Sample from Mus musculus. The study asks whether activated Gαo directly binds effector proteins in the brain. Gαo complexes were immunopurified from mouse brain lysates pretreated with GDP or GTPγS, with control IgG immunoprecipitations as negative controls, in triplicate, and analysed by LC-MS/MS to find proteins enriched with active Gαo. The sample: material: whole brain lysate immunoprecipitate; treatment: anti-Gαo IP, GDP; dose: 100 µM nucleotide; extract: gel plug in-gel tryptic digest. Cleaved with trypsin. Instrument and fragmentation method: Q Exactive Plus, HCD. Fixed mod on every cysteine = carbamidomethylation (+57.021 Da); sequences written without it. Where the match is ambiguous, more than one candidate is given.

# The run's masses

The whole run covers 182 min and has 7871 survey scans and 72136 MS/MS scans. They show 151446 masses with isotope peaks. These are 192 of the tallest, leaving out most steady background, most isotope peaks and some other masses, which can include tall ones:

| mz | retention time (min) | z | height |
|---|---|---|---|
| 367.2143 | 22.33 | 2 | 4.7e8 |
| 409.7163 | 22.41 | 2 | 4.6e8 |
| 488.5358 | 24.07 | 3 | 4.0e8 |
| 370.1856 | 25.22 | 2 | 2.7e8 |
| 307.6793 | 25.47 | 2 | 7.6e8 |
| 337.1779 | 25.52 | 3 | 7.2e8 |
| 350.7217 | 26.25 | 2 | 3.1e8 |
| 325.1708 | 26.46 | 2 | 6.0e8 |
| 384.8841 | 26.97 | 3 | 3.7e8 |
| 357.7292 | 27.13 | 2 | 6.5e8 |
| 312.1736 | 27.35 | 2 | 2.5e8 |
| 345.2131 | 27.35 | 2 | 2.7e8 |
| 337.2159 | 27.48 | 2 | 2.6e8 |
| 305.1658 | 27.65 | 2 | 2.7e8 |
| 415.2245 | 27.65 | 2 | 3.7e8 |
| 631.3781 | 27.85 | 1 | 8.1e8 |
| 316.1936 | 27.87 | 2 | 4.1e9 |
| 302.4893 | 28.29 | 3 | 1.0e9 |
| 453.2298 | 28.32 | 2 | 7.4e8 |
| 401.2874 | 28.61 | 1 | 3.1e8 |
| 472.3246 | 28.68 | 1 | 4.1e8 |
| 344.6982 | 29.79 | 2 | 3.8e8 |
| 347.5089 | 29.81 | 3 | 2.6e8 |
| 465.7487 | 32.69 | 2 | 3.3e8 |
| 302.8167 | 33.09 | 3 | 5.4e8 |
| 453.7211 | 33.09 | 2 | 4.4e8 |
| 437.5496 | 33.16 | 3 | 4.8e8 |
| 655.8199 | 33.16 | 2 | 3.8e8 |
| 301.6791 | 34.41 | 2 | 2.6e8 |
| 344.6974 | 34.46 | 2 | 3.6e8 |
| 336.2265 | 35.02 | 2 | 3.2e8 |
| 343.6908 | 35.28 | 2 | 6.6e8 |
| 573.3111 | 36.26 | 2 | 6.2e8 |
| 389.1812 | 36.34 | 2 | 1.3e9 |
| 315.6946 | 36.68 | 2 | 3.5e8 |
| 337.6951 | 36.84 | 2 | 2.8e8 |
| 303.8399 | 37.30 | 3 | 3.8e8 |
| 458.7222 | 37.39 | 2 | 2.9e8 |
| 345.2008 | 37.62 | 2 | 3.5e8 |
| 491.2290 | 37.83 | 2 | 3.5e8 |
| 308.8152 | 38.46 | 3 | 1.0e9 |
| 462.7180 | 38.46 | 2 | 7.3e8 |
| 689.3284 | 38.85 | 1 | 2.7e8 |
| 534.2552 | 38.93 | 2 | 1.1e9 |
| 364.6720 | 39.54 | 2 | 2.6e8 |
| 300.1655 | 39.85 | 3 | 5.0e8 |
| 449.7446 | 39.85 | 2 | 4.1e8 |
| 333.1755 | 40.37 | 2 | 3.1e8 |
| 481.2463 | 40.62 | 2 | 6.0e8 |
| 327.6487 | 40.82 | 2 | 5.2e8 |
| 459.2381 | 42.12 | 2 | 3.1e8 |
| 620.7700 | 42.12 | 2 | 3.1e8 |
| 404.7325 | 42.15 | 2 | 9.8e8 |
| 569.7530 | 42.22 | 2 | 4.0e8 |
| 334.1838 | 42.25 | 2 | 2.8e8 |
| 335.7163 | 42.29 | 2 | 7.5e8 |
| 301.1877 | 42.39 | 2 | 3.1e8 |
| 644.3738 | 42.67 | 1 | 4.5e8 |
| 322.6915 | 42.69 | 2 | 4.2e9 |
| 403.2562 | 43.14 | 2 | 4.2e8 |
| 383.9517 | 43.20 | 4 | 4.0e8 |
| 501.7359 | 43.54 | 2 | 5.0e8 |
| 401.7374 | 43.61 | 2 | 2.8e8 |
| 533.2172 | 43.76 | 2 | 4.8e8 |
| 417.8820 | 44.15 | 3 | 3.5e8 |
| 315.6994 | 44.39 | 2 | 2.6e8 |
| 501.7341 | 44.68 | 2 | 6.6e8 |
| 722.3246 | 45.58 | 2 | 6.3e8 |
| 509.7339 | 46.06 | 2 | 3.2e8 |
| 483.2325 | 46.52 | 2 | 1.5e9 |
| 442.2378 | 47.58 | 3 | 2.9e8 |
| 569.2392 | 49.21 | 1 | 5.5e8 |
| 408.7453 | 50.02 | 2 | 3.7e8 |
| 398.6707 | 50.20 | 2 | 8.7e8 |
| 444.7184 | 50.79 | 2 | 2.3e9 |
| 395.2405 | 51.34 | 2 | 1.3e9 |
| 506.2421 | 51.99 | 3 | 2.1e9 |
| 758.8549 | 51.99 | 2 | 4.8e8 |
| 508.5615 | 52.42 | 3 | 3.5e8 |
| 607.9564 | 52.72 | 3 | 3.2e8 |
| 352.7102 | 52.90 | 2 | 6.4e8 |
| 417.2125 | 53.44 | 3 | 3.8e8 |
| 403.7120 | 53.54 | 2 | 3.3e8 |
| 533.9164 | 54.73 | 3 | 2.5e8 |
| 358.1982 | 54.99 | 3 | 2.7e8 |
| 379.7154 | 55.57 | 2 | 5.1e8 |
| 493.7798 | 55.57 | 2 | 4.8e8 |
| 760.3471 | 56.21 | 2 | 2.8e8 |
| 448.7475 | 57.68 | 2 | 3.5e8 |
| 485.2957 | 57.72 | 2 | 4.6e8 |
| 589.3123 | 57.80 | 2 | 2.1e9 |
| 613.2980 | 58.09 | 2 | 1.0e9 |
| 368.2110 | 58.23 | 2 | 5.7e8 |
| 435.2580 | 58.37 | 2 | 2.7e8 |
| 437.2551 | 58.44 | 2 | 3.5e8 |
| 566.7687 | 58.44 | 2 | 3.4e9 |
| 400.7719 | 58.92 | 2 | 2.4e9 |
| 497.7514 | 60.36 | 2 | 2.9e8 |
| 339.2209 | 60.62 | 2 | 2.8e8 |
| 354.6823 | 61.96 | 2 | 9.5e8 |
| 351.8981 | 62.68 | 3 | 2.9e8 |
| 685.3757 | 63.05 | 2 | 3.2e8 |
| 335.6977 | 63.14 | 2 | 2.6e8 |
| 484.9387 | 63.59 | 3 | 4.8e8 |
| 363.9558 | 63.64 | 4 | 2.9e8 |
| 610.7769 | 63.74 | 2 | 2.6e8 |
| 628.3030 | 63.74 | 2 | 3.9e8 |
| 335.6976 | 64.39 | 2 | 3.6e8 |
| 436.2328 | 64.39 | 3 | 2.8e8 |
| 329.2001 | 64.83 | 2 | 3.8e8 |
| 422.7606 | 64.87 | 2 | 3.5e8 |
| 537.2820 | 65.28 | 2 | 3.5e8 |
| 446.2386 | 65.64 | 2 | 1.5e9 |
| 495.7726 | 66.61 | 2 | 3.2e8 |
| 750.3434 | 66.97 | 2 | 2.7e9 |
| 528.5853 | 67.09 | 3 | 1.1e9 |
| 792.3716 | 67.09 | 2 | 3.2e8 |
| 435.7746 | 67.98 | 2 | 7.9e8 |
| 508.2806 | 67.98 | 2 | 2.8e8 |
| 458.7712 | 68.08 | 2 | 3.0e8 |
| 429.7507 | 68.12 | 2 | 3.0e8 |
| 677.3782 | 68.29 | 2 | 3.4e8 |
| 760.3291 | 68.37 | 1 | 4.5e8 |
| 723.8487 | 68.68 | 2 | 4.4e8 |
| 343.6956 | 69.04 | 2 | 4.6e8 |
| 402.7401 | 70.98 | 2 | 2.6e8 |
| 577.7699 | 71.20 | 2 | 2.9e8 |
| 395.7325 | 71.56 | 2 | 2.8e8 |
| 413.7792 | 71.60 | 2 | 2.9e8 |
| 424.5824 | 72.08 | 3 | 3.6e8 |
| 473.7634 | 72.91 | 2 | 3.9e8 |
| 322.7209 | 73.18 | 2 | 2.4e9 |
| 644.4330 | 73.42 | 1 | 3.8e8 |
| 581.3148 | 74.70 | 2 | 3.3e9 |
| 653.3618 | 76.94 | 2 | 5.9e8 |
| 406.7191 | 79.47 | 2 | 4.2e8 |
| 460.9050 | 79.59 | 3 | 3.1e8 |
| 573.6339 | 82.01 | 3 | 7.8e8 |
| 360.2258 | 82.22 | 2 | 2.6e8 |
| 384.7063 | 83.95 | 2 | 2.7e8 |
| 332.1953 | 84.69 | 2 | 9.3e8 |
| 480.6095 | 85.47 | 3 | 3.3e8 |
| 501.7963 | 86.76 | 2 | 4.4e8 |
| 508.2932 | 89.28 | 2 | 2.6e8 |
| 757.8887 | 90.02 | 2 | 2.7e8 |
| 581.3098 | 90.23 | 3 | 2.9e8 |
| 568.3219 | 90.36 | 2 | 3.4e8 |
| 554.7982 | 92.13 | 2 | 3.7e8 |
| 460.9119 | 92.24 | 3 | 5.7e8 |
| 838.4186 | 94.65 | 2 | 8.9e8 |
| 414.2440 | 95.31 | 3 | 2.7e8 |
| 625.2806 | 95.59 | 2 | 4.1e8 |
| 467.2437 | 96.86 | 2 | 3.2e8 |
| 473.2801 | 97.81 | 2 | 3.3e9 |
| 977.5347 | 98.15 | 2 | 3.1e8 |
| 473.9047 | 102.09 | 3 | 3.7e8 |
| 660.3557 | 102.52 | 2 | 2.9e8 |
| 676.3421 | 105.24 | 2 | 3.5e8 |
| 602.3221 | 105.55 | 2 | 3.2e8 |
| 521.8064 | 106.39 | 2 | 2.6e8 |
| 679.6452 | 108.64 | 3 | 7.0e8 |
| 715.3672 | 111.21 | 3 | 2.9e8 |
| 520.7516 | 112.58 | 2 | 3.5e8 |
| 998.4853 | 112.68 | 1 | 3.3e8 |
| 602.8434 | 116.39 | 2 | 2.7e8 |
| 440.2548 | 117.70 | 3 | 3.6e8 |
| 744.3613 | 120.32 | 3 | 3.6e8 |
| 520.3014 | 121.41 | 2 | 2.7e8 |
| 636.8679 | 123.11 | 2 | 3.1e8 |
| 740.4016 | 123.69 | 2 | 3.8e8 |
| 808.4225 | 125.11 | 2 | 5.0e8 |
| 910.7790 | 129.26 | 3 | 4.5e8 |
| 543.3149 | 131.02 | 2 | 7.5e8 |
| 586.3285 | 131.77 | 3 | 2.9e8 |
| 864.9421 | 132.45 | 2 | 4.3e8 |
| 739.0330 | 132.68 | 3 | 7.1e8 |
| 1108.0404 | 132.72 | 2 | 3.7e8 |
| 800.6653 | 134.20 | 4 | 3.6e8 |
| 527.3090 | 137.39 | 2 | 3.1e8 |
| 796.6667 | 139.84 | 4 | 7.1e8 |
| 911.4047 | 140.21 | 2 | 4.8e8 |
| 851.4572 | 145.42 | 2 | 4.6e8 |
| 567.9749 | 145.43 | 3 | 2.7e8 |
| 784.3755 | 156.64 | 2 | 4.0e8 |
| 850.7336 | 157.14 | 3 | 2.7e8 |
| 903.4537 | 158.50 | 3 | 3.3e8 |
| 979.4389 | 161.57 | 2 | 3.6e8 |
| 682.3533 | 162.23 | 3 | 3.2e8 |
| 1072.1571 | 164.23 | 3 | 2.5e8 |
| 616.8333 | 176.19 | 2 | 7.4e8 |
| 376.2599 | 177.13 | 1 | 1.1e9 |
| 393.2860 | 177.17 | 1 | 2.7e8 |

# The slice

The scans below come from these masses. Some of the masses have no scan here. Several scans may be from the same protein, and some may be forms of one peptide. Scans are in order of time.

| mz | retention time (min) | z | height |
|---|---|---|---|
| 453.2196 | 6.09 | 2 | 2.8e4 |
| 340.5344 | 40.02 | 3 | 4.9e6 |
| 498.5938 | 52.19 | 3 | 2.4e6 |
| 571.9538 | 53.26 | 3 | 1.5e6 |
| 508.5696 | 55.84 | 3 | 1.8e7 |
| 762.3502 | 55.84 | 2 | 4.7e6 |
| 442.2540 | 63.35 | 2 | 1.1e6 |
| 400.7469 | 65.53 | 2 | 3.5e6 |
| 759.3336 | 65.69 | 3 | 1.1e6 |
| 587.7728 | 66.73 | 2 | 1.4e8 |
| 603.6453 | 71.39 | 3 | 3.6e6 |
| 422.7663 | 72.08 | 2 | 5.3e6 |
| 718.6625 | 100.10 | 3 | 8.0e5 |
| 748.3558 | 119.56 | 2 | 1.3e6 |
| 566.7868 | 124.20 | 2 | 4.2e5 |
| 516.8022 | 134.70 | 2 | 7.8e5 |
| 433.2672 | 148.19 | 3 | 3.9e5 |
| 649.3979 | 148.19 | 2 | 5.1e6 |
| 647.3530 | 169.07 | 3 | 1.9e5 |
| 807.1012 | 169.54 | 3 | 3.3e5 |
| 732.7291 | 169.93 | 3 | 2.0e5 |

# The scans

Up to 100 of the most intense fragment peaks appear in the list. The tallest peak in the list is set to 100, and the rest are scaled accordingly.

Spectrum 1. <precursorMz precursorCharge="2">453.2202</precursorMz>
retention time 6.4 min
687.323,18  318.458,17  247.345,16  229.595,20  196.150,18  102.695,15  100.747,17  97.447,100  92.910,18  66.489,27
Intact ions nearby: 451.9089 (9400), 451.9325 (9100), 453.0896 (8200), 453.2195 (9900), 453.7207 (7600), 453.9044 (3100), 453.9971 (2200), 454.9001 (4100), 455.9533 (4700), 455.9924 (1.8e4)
Best candidate: AFYFMAR (confidence 0.60)
From: Sodium channel protein type 11 subunit alpha (Scn11a, Q9R053), if the peptide is right
Peaks accounted for:
687.323: y5+

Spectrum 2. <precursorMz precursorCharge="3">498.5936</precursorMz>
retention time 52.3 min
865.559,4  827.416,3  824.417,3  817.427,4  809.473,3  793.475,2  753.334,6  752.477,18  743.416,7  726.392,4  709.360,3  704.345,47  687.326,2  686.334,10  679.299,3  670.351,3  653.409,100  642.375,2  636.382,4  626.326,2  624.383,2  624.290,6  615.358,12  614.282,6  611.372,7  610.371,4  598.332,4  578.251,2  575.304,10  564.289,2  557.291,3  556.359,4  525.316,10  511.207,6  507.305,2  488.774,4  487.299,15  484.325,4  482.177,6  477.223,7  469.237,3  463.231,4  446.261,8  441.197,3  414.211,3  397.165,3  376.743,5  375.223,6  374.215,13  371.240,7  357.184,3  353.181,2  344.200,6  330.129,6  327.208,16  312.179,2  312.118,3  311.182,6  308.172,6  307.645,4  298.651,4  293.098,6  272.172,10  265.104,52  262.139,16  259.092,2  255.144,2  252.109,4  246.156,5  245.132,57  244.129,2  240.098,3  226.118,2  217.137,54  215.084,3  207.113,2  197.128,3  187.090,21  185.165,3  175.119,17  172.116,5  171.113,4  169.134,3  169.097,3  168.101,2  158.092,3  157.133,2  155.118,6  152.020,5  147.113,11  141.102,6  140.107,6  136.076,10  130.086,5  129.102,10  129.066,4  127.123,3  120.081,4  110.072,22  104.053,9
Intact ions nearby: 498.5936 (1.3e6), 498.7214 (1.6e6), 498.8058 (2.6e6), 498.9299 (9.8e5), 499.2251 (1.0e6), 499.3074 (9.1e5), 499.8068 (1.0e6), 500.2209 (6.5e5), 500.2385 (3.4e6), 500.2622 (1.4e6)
Best candidate: QLAGLVADYYQPR (confidence 0.20); alternatively QVIETM[+15.9949]RSSLADK (confidence 0.05)
The fragments do not clearly separate these candidates.
From: Alpha-N-acetylglucosaminidase (Naglu, O88325), if the peptide is right
Peaks accounted for under the best match:
175.119: y1+
272.172: y2+
653.409: b7+
158.092: y1-NH3+
255.144: y2-NH3+
353.181: b4-NH3+
636.382: b7-NH3+
136.076: imm(Y)

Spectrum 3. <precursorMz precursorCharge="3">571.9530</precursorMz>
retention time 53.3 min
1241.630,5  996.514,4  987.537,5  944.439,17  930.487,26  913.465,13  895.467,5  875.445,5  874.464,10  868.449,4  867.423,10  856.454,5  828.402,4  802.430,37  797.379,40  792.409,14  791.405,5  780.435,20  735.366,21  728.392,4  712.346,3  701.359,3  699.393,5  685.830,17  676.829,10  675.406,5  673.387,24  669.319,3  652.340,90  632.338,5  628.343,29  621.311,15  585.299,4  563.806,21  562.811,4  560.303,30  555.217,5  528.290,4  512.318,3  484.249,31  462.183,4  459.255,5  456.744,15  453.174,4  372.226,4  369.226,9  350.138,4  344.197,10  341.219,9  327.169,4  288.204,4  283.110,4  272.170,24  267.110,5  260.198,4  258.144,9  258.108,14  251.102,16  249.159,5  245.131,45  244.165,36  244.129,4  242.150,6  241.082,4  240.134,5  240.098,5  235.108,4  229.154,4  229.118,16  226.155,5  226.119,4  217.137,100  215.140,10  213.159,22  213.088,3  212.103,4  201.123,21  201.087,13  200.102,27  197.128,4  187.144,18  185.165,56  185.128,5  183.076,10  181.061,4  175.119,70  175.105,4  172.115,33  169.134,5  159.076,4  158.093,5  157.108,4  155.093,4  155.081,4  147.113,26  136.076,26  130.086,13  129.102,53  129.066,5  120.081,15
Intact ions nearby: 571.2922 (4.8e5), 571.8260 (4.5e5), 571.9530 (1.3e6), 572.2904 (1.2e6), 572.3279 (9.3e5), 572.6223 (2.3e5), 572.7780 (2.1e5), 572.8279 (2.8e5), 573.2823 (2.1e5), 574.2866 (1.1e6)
Best candidate: MLVESGTTDKPAPPDR (confidence 0.99)
From: E3 ubiquitin-protein ligase HERC2 (Herc2, Q4U2R1)
Peaks accounted for:
175.119: y1+
484.249: y4+
652.340: y6+
780.435: y7+
895.467: y8+
996.514: y9+
621.311: y12++
685.830: y13++
735.366: y14++
245.131: b2+
344.197: b3+
157.108: y1-H2O+
158.093: y1-NH3+
676.829: y13-H2O++
217.137: a2+

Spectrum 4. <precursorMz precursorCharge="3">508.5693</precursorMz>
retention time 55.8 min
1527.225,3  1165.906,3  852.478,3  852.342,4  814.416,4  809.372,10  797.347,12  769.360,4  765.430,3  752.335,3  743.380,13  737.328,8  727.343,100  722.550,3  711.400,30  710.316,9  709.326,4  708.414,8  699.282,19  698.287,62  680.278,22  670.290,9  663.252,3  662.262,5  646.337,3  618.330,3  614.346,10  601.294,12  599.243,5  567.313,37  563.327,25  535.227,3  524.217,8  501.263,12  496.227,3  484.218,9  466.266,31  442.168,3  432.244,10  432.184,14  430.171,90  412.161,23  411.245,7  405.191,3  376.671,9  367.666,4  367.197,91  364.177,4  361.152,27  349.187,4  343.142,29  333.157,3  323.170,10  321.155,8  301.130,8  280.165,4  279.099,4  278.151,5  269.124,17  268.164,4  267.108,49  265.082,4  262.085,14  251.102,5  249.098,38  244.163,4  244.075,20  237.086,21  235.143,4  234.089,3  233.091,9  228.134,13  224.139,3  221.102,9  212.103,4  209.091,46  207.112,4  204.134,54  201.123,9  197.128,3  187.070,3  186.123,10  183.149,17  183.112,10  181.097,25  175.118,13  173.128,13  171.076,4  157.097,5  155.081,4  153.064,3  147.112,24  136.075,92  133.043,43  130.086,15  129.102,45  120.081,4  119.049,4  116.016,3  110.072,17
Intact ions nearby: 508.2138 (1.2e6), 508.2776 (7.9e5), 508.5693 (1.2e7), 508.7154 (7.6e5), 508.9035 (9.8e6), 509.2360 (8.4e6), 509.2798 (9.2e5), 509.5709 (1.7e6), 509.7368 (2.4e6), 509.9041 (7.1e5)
Best candidate: EHYPNGVCTVYGK (confidence 0.99)
From: F-actin-capping protein subunit alpha-2 (Capza2, P47754)
Peaks accounted for:
147.112: y1+
204.134: y2+
367.197: y3+
466.266: y4+
567.313: y5+
727.343: y6+
364.177: y6++
267.108: b2+
430.171: b3+
698.287: b6+
129.102: y1-H2O+
130.086: y1-NH3+
186.123: y2-H2O+
349.187: y3-H2O+
709.326: y6-H2O+
710.316: y6-NH3+
249.098: b2-H2O+
412.161: b3-H2O+
680.278: b6-H2O+
670.290: a6+
157.097: internal GV
173.128: internal TV-CO
183.112: internal TV-H2O
201.123: internal TV
212.103: internal PN
234.089: internal CT-CO
244.075: internal CT-H2O
262.085: internal CT
269.124: internal PNG
301.130: internal HY
343.142: internal VCT-H2O
361.152: internal VCT
432.184: internal YPNG
524.217: internal CTVY
110.072: imm(H)
133.043: imm(C(cam))
136.075: imm(Y)

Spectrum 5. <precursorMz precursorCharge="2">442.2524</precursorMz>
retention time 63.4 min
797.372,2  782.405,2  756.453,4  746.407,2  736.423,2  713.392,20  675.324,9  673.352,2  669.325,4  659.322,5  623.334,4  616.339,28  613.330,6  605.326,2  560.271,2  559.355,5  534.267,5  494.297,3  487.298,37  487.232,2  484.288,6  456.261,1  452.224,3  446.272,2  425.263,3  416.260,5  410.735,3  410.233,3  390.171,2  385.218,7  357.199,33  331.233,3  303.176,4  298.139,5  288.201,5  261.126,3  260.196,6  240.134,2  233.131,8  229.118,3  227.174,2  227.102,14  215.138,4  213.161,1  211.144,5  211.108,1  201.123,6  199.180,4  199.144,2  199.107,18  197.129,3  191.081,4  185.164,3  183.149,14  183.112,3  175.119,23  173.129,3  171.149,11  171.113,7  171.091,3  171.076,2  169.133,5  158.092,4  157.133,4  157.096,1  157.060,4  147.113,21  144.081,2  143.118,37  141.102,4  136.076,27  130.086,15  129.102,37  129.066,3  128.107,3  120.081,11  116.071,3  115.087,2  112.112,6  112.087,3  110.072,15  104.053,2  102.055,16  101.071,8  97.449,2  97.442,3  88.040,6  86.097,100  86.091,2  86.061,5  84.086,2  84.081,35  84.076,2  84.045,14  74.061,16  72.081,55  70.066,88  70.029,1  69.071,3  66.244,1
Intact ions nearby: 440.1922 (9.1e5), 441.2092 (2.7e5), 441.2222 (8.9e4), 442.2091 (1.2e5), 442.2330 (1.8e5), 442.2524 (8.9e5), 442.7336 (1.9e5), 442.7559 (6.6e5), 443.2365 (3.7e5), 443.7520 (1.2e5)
Best candidate: GLPEALQR (confidence 0.99)
From: E3 ubiquitin-protein ligase HERC2 (Herc2, Q4U2R1)
Peaks accounted for:
175.119: y1+
303.176: y2+
416.260: y3+
487.298: y4+
616.339: y5+
713.392: y6+
357.199: y6++
171.113: b2+
158.092: y1-NH3+
143.118: a2+
183.149: internal LP-CO
199.107: internal PE-CO
211.144: internal LP
227.102: internal PE
298.139: internal PEA
70.066: imm(P)
84.045: imm(E-H2O)
86.097: imm(L/I)
101.071: imm(Q)
102.055: imm(E)
112.087: imm(R-NH3)

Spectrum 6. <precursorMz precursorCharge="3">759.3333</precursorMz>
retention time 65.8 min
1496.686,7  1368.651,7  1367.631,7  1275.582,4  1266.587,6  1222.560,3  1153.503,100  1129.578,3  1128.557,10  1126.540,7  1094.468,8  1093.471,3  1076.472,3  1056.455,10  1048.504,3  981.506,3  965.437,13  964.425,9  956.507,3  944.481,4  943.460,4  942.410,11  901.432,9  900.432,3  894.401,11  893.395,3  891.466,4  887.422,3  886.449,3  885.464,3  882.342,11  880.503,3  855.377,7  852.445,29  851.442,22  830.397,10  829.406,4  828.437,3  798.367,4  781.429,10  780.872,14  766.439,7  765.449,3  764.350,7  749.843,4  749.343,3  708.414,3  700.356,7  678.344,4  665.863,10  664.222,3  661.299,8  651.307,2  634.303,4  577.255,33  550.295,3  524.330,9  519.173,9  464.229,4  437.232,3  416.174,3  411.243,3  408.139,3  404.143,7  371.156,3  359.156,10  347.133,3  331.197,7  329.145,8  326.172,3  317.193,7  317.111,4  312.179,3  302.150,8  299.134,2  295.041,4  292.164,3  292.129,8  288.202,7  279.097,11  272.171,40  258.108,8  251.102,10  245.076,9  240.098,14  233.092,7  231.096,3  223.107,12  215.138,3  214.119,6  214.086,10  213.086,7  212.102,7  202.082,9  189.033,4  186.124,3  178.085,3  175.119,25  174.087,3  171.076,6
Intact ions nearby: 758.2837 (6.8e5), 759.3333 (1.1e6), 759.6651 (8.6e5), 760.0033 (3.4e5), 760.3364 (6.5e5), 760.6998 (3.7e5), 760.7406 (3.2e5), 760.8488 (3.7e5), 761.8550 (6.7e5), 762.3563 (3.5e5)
Best candidate: YSNSDNVETIPNSGHMEEPR (confidence 0.99)
From: Metabotropic glycine receptor (Gpr158, Q8C419)
Peaks accounted for:
175.119: y1+
272.171: y2+
661.299: y5+
855.377: y7+
942.410: y8+
1056.455: y9+
1153.503: y10+
577.255: y10++
1266.587: y11+
1367.631: y12+
1496.686: y13+
251.102: b2+
233.092: b2-H2O+
347.133: b3-H2O+
664.222: b6-NH3+
223.107: a2+
299.134: internal PNS
317.111: internal NSD
329.145: internal DNV
404.143: internal SNSD
416.174: internal SDNV

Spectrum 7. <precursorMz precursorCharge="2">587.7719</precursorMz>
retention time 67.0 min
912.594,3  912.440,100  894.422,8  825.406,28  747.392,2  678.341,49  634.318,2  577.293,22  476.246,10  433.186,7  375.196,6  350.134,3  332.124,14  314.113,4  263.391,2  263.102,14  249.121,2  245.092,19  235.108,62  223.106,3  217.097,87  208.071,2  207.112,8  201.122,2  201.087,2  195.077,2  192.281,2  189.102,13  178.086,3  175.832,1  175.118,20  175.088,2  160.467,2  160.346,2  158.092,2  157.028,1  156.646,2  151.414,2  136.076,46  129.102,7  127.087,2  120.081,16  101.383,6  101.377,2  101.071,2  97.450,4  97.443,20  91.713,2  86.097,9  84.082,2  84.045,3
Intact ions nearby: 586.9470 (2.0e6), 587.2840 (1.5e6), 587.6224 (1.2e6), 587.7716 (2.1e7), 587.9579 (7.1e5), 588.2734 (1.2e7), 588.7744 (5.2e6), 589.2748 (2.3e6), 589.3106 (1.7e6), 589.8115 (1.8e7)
Best candidate: no reliable match

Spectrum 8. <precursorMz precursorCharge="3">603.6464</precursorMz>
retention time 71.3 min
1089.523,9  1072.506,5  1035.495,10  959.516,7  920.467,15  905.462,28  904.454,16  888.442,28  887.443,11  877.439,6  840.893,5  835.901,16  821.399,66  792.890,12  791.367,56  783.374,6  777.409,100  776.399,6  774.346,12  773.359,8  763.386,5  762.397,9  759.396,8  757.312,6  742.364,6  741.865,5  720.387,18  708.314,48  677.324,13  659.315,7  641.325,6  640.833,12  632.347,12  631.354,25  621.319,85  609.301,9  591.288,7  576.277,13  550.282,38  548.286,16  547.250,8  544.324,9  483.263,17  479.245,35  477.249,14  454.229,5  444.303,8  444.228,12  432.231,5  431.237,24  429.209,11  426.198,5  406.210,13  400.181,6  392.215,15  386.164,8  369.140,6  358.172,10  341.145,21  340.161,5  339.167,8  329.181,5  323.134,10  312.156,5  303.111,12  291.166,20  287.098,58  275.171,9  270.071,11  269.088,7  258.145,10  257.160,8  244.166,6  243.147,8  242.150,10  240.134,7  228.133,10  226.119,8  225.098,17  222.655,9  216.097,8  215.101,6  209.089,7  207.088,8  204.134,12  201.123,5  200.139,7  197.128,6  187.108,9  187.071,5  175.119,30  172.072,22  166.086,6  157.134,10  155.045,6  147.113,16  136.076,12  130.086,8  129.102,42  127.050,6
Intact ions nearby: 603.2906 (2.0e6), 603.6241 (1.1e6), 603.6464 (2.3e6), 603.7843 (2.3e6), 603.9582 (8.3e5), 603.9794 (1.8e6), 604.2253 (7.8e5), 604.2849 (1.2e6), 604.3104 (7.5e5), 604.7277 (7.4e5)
Best candidate: NKGEFTNLQGVAASTSGK (confidence 0.90)
From: Tripartite motif-containing protein 2 (Trim2, Q9ESN6)
Peaks accounted for:
147.113: y1+
204.134: y2+
291.166: y3+
392.215: y4+
479.245: y5+
550.282: y6+
621.319: y7+
720.387: y8+
777.409: y9+
905.462: y10+
243.147: b2+
429.209: b4+
576.277: b5+
677.324: b6+
339.167: b6++
791.367: b7+
904.454: b8+
1089.523: b10+
129.102: y1-H2O+
130.086: y1-NH3+
187.108: y2-NH3+
759.396: y9-H2O+
888.442: y10-NH3+
444.228: y10-H2O++
226.119: b2-NH3+
659.315: b6-H2O+
773.359: b7-H2O+
774.346: b7-NH3+
1072.506: b10-NH3+
187.071: internal GE
200.139: internal NL-CO
216.097: internal TN
228.133: internal NL
242.150: internal LQ
329.181: internal TNL

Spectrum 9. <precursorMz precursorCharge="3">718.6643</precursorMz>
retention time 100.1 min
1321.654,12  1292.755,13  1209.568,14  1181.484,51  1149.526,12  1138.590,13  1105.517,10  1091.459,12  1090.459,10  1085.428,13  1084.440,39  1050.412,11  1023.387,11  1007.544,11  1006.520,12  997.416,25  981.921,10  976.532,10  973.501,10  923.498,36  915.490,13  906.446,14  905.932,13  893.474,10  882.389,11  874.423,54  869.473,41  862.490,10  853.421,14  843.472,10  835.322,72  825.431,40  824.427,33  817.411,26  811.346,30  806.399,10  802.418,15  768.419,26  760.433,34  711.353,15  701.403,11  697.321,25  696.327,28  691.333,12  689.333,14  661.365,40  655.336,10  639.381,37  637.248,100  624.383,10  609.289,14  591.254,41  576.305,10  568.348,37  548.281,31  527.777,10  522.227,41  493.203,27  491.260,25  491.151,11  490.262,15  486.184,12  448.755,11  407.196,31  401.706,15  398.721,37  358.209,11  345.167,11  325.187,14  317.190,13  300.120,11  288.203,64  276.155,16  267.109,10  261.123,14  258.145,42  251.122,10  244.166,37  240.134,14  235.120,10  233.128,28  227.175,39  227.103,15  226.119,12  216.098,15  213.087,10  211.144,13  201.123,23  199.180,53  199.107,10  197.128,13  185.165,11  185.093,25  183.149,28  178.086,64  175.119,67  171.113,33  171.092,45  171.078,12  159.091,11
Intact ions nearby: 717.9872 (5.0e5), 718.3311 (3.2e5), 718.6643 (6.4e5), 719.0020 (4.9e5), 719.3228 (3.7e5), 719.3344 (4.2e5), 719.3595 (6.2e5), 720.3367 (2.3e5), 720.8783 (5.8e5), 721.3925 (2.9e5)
Best candidate: DPLGASYLGVPSDADSSSSSNK (confidence 0.90)
From: E3 ubiquitin-protein ligase HERC2 (Herc2, Q4U2R1)
Peaks accounted for:
609.289: y6+
696.327: y7+
811.346: y8+
882.389: y9+
997.416: y10+
1084.440: y11+
1181.484: y12+
591.254: y12++
213.087: b2+
817.411: b8+
874.423: b9+
973.501: b10+
185.093: a2+

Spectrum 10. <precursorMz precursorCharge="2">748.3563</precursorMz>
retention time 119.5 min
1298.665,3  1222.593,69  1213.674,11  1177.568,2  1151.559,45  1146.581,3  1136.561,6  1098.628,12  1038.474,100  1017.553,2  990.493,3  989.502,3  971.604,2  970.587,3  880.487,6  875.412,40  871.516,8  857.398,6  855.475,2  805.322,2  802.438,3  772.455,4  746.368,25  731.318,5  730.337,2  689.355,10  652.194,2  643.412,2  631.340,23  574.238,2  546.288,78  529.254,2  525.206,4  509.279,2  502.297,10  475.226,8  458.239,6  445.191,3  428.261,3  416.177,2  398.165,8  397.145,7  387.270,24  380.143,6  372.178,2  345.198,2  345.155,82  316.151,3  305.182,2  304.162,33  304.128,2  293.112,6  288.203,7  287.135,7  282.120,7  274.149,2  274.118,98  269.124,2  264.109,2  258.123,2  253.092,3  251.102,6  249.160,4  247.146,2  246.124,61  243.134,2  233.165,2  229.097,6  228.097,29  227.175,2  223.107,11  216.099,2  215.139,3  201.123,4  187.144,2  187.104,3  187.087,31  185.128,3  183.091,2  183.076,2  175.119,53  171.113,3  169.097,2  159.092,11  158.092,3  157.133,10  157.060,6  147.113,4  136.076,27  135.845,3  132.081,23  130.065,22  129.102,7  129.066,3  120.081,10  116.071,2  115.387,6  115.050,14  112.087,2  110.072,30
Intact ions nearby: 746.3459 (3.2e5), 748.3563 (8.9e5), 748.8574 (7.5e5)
Best candidate: SWALYEDEDVIR (confidence 0.99)
From: NCK-interacting protein with SH3 domain (Nckipsd, Q9ESJ4)
Peaks accounted for:
175.119: y1+
288.203: y2+
387.270: y3+
502.297: y4+
631.340: y5+
746.368: y6+
875.412: y7+
1038.474: y8+
1151.559: y9+
1222.593: y10+
274.118: b2+
345.155: b3+
458.239: b4+
158.092: y1-NH3+
857.398: y7-H2O+
246.124: a2+
157.133: internal AL-CO
185.128: internal AL
258.123: internal WA
293.112: internal YE
112.087: imm(R-NH3)
136.076: imm(Y)
159.092: imm(W)

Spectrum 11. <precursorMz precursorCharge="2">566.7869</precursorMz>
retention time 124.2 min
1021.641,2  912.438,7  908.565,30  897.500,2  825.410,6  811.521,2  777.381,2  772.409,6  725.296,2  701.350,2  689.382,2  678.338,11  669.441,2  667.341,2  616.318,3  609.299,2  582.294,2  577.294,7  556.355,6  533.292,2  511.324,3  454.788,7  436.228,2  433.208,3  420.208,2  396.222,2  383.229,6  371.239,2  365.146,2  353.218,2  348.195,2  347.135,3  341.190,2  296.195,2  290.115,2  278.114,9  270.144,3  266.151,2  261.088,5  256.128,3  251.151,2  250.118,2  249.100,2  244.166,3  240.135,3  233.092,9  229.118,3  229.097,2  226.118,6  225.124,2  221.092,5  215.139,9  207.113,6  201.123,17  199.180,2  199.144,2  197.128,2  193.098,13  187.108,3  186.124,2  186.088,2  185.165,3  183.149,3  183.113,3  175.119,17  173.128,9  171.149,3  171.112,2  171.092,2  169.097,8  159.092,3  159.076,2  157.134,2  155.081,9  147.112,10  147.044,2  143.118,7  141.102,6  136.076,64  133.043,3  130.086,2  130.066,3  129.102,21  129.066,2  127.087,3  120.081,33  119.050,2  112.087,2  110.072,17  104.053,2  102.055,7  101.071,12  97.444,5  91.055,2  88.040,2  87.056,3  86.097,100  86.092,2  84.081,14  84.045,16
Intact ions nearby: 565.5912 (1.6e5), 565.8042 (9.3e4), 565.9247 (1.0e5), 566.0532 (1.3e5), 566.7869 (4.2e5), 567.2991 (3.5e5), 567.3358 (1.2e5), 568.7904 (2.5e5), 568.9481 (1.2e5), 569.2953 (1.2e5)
Best candidate: no reliable match

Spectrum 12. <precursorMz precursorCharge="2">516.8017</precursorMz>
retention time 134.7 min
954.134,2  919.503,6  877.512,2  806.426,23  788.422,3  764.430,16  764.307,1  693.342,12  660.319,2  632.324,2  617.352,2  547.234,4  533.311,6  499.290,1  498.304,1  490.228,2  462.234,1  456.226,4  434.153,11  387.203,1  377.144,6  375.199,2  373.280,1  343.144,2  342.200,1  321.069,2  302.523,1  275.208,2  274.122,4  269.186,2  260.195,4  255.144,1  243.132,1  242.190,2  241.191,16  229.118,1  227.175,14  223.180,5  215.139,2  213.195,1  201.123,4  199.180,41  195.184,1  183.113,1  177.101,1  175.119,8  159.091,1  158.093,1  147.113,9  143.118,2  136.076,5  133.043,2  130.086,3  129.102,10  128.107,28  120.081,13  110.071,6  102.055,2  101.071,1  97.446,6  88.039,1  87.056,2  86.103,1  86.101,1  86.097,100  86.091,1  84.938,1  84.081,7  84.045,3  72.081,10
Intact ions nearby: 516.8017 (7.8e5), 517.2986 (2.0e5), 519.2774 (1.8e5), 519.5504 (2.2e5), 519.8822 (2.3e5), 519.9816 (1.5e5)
Best candidate: LLLCCLLK (confidence 0.98)
From: E3 ubiquitin-protein ligase HERC2 (Herc2, Q4U2R1)
Peaks accounted for:
147.113: y1+
260.195: y2+
373.280: y3+
533.311: y4+
693.342: y5+
806.426: y6+
919.503: y7+
227.175: b2+
660.319: b5+
129.102: y1-H2O+
130.086: y1-NH3+
199.180: a2+
632.324: a5+
274.122: internal LC
321.069: internal CC
387.203: internal LLC
434.153: internal LCC
547.234: internal LLCC
84.081: imm(K-NH3)
86.097: imm(L/I)
133.043: imm(C(cam))

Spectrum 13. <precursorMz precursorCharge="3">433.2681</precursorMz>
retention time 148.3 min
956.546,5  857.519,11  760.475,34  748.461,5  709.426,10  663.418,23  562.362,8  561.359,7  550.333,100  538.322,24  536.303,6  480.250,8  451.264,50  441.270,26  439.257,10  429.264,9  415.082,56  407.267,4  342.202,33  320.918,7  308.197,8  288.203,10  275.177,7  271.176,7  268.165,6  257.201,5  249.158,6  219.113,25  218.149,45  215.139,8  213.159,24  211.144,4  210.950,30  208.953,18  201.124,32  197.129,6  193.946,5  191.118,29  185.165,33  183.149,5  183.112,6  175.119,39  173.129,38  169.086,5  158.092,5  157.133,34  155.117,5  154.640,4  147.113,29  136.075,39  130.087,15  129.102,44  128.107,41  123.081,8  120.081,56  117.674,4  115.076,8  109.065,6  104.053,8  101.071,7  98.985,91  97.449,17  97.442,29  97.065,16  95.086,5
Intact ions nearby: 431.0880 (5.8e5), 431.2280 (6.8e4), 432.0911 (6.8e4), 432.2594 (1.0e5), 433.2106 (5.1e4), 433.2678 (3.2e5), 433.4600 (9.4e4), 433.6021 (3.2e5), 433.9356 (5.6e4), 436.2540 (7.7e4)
Best candidate: VLEVPPIVYLR (confidence 0.99)
From: Cytosolic acyl coenzyme A thioester hydrolase (Acot7, Q91V12)
Peaks accounted for:
175.119: y1+
288.203: y2+
451.264: y3+
550.333: y4+
663.418: y5+
760.475: y6+
857.519: y7+
429.264: y7++
213.159: b2+
342.202: b3+
441.270: b4+
538.322: b5+
748.461: b7+
158.092: y1-NH3+
271.176: y2-NH3+
185.165: a2+
308.197: internal PPI
407.267: internal VPPI
439.257: internal LEVP
136.075: imm(Y)

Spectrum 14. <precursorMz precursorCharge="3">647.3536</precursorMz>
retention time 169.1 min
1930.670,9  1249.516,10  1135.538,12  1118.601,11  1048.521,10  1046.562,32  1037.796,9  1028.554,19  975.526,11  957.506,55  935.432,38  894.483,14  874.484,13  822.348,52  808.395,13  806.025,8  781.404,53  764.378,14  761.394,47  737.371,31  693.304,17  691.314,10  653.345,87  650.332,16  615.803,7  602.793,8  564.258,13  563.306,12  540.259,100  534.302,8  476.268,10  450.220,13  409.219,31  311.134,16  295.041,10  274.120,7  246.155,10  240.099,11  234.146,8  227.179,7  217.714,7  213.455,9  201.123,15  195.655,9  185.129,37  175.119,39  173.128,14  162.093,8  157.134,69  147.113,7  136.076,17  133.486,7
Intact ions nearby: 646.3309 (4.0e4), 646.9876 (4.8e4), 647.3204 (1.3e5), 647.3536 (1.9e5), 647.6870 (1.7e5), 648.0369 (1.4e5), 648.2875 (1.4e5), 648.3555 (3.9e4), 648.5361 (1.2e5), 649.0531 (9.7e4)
Best candidate: [-17.0265]-QQALSHILTALQIMYAR (confidence 0.99)
From: E3 ubiquitin-protein ligase HERC2 (Herc2, Q4U2R1)
Peaks accounted for:
175.119: y1+
246.155: y2+
409.219: y3+
540.259: y4+
653.345: y5+
781.404: y6+
894.483: y7+
240.099: b2+
311.134: b3+
761.394: b7+
874.484: b8+
975.526: b9+
1046.562: b10+
764.378: y6-NH3+
957.506: b9-H2O+
1028.554: b10-H2O+
157.134: internal AL-CO
173.128: internal LS-CO
185.129: internal AL
201.123: internal LS
136.076: imm(Y)

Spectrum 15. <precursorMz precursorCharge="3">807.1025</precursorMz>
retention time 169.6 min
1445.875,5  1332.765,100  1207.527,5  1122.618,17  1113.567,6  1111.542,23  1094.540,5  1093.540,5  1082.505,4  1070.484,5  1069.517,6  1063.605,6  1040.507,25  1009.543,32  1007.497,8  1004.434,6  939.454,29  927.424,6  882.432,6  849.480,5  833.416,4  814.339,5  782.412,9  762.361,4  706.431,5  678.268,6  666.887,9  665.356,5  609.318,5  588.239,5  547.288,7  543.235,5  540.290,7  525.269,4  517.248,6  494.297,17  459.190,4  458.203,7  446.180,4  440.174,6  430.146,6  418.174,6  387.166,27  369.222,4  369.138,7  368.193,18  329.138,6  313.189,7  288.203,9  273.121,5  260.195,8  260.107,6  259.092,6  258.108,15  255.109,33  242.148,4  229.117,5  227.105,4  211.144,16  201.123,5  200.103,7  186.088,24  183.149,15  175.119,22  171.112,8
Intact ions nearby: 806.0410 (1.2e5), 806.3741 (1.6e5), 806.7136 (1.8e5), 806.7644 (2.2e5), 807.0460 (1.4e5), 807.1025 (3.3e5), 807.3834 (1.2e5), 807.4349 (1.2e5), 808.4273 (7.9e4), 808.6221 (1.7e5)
Best candidate: NASLMQEAGAIPLLGGLLEHLDR as its M+1 isotope (confidence 0.90)
From: E3 ubiquitin-protein ligase HERC2 (Herc2, Q4U2R1)
Peaks accounted for:
175.119: y1+
540.290: y4+
782.412: y6+
1009.543: y9+
1122.618: y10+
1332.765: y12+
666.887: y12++
186.088: b2+
273.121: b3+
517.248: b5+
255.109: b3-H2O+
368.193: b4-H2O+
171.112: internal LG
183.149: internal IP-CO
200.103: internal AGA
201.123: internal SL
211.144: internal IP
229.117: internal LD
242.148: internal GAI
258.108: internal QE
260.107: internal MQ
313.189: internal AGAI

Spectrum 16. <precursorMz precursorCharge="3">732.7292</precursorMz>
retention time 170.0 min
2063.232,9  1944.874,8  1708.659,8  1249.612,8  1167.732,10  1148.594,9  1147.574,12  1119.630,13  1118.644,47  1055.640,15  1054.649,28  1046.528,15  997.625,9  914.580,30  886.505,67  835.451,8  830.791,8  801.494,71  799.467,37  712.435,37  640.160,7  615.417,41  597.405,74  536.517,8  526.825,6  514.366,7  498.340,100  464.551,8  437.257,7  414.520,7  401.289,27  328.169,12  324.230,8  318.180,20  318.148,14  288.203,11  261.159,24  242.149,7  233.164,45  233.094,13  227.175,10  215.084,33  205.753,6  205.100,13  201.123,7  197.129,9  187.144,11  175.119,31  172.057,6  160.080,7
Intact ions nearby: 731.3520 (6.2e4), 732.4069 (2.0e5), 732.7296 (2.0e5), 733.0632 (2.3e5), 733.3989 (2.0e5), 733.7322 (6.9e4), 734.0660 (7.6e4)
Best candidate: LFGFLGSLLTTCSSDVPLLR (confidence 0.99)
From: E3 ubiquitin-protein ligase HERC2 (Herc2, Q4U2R1)
Peaks accounted for:
175.119: y1+
288.203: y2+
401.289: y3+
498.340: y4+
597.405: y5+
712.435: y6+
799.467: y7+
886.505: y8+
1046.528: y9+
1147.574: y10+
261.159: b2+
318.180: b3+
233.164: a2+
197.129: internal VP
201.123: internal SL
227.175: internal LL
324.230: internal PLL

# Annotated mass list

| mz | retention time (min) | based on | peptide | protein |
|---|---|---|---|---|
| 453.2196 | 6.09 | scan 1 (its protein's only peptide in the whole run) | AFYFMAR (uncertain) | Scn11a, if the peptide is right (rests on one peptide) |
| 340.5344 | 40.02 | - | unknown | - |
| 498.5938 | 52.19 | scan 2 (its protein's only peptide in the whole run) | QLAGLVADYYQPR (only a guess) | Naglu, if the peptide is right (rests on one peptide) |
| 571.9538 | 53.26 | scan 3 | MLVESGTTDKPAPPDR | Herc2 |
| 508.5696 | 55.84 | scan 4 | EHYPNGVCTVYGK | Capza2 |
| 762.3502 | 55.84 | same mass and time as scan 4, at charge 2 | EHYPNGVCTVYGK | Capza2 |
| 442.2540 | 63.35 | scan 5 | GLPEALQR | Herc2 |
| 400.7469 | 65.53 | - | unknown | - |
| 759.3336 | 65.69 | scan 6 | YSNSDNVETIPNSGHMEEPR | Gpr158 |
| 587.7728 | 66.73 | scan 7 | unknown | - |
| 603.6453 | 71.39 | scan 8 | NKGEFTNLQGVAASTSGK | Trim2 |
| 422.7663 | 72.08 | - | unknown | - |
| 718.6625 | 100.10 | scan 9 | DPLGASYLGVPSDADSSSSSNK | Herc2 |
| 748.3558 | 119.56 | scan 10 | SWALYEDEDVIR | Nckipsd |
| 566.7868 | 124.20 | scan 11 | unknown | - |
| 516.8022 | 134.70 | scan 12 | LLLCCLLK | Herc2 |
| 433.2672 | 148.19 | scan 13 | VLEVPPIVYLR | Acot7 |
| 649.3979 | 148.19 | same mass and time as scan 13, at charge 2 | VLEVPPIVYLR | Acot7 |
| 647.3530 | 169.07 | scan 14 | [-17.0265]-QQALSHILTALQIMYAR | Herc2 |
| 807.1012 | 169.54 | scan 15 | NASLMQEAGAIPLLGGLLEHLDR as its M+1 isotope | Herc2 |
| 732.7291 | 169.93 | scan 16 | LFGFLGSLLTTCSSDVPLLR | Herc2 |

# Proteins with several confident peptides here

- Scans 3, 5, 9, 12, 14, 15 and 16: 7 peptides of E3 ubiquitin-protein ligase HERC2 (Herc2, Q4U2R1). These scans cover residues 1149-1171, 1440-1447, 2000-2015, 2101-2120, 3346-3367, 3395-3411 and 3821-3828 of its 4836 residues.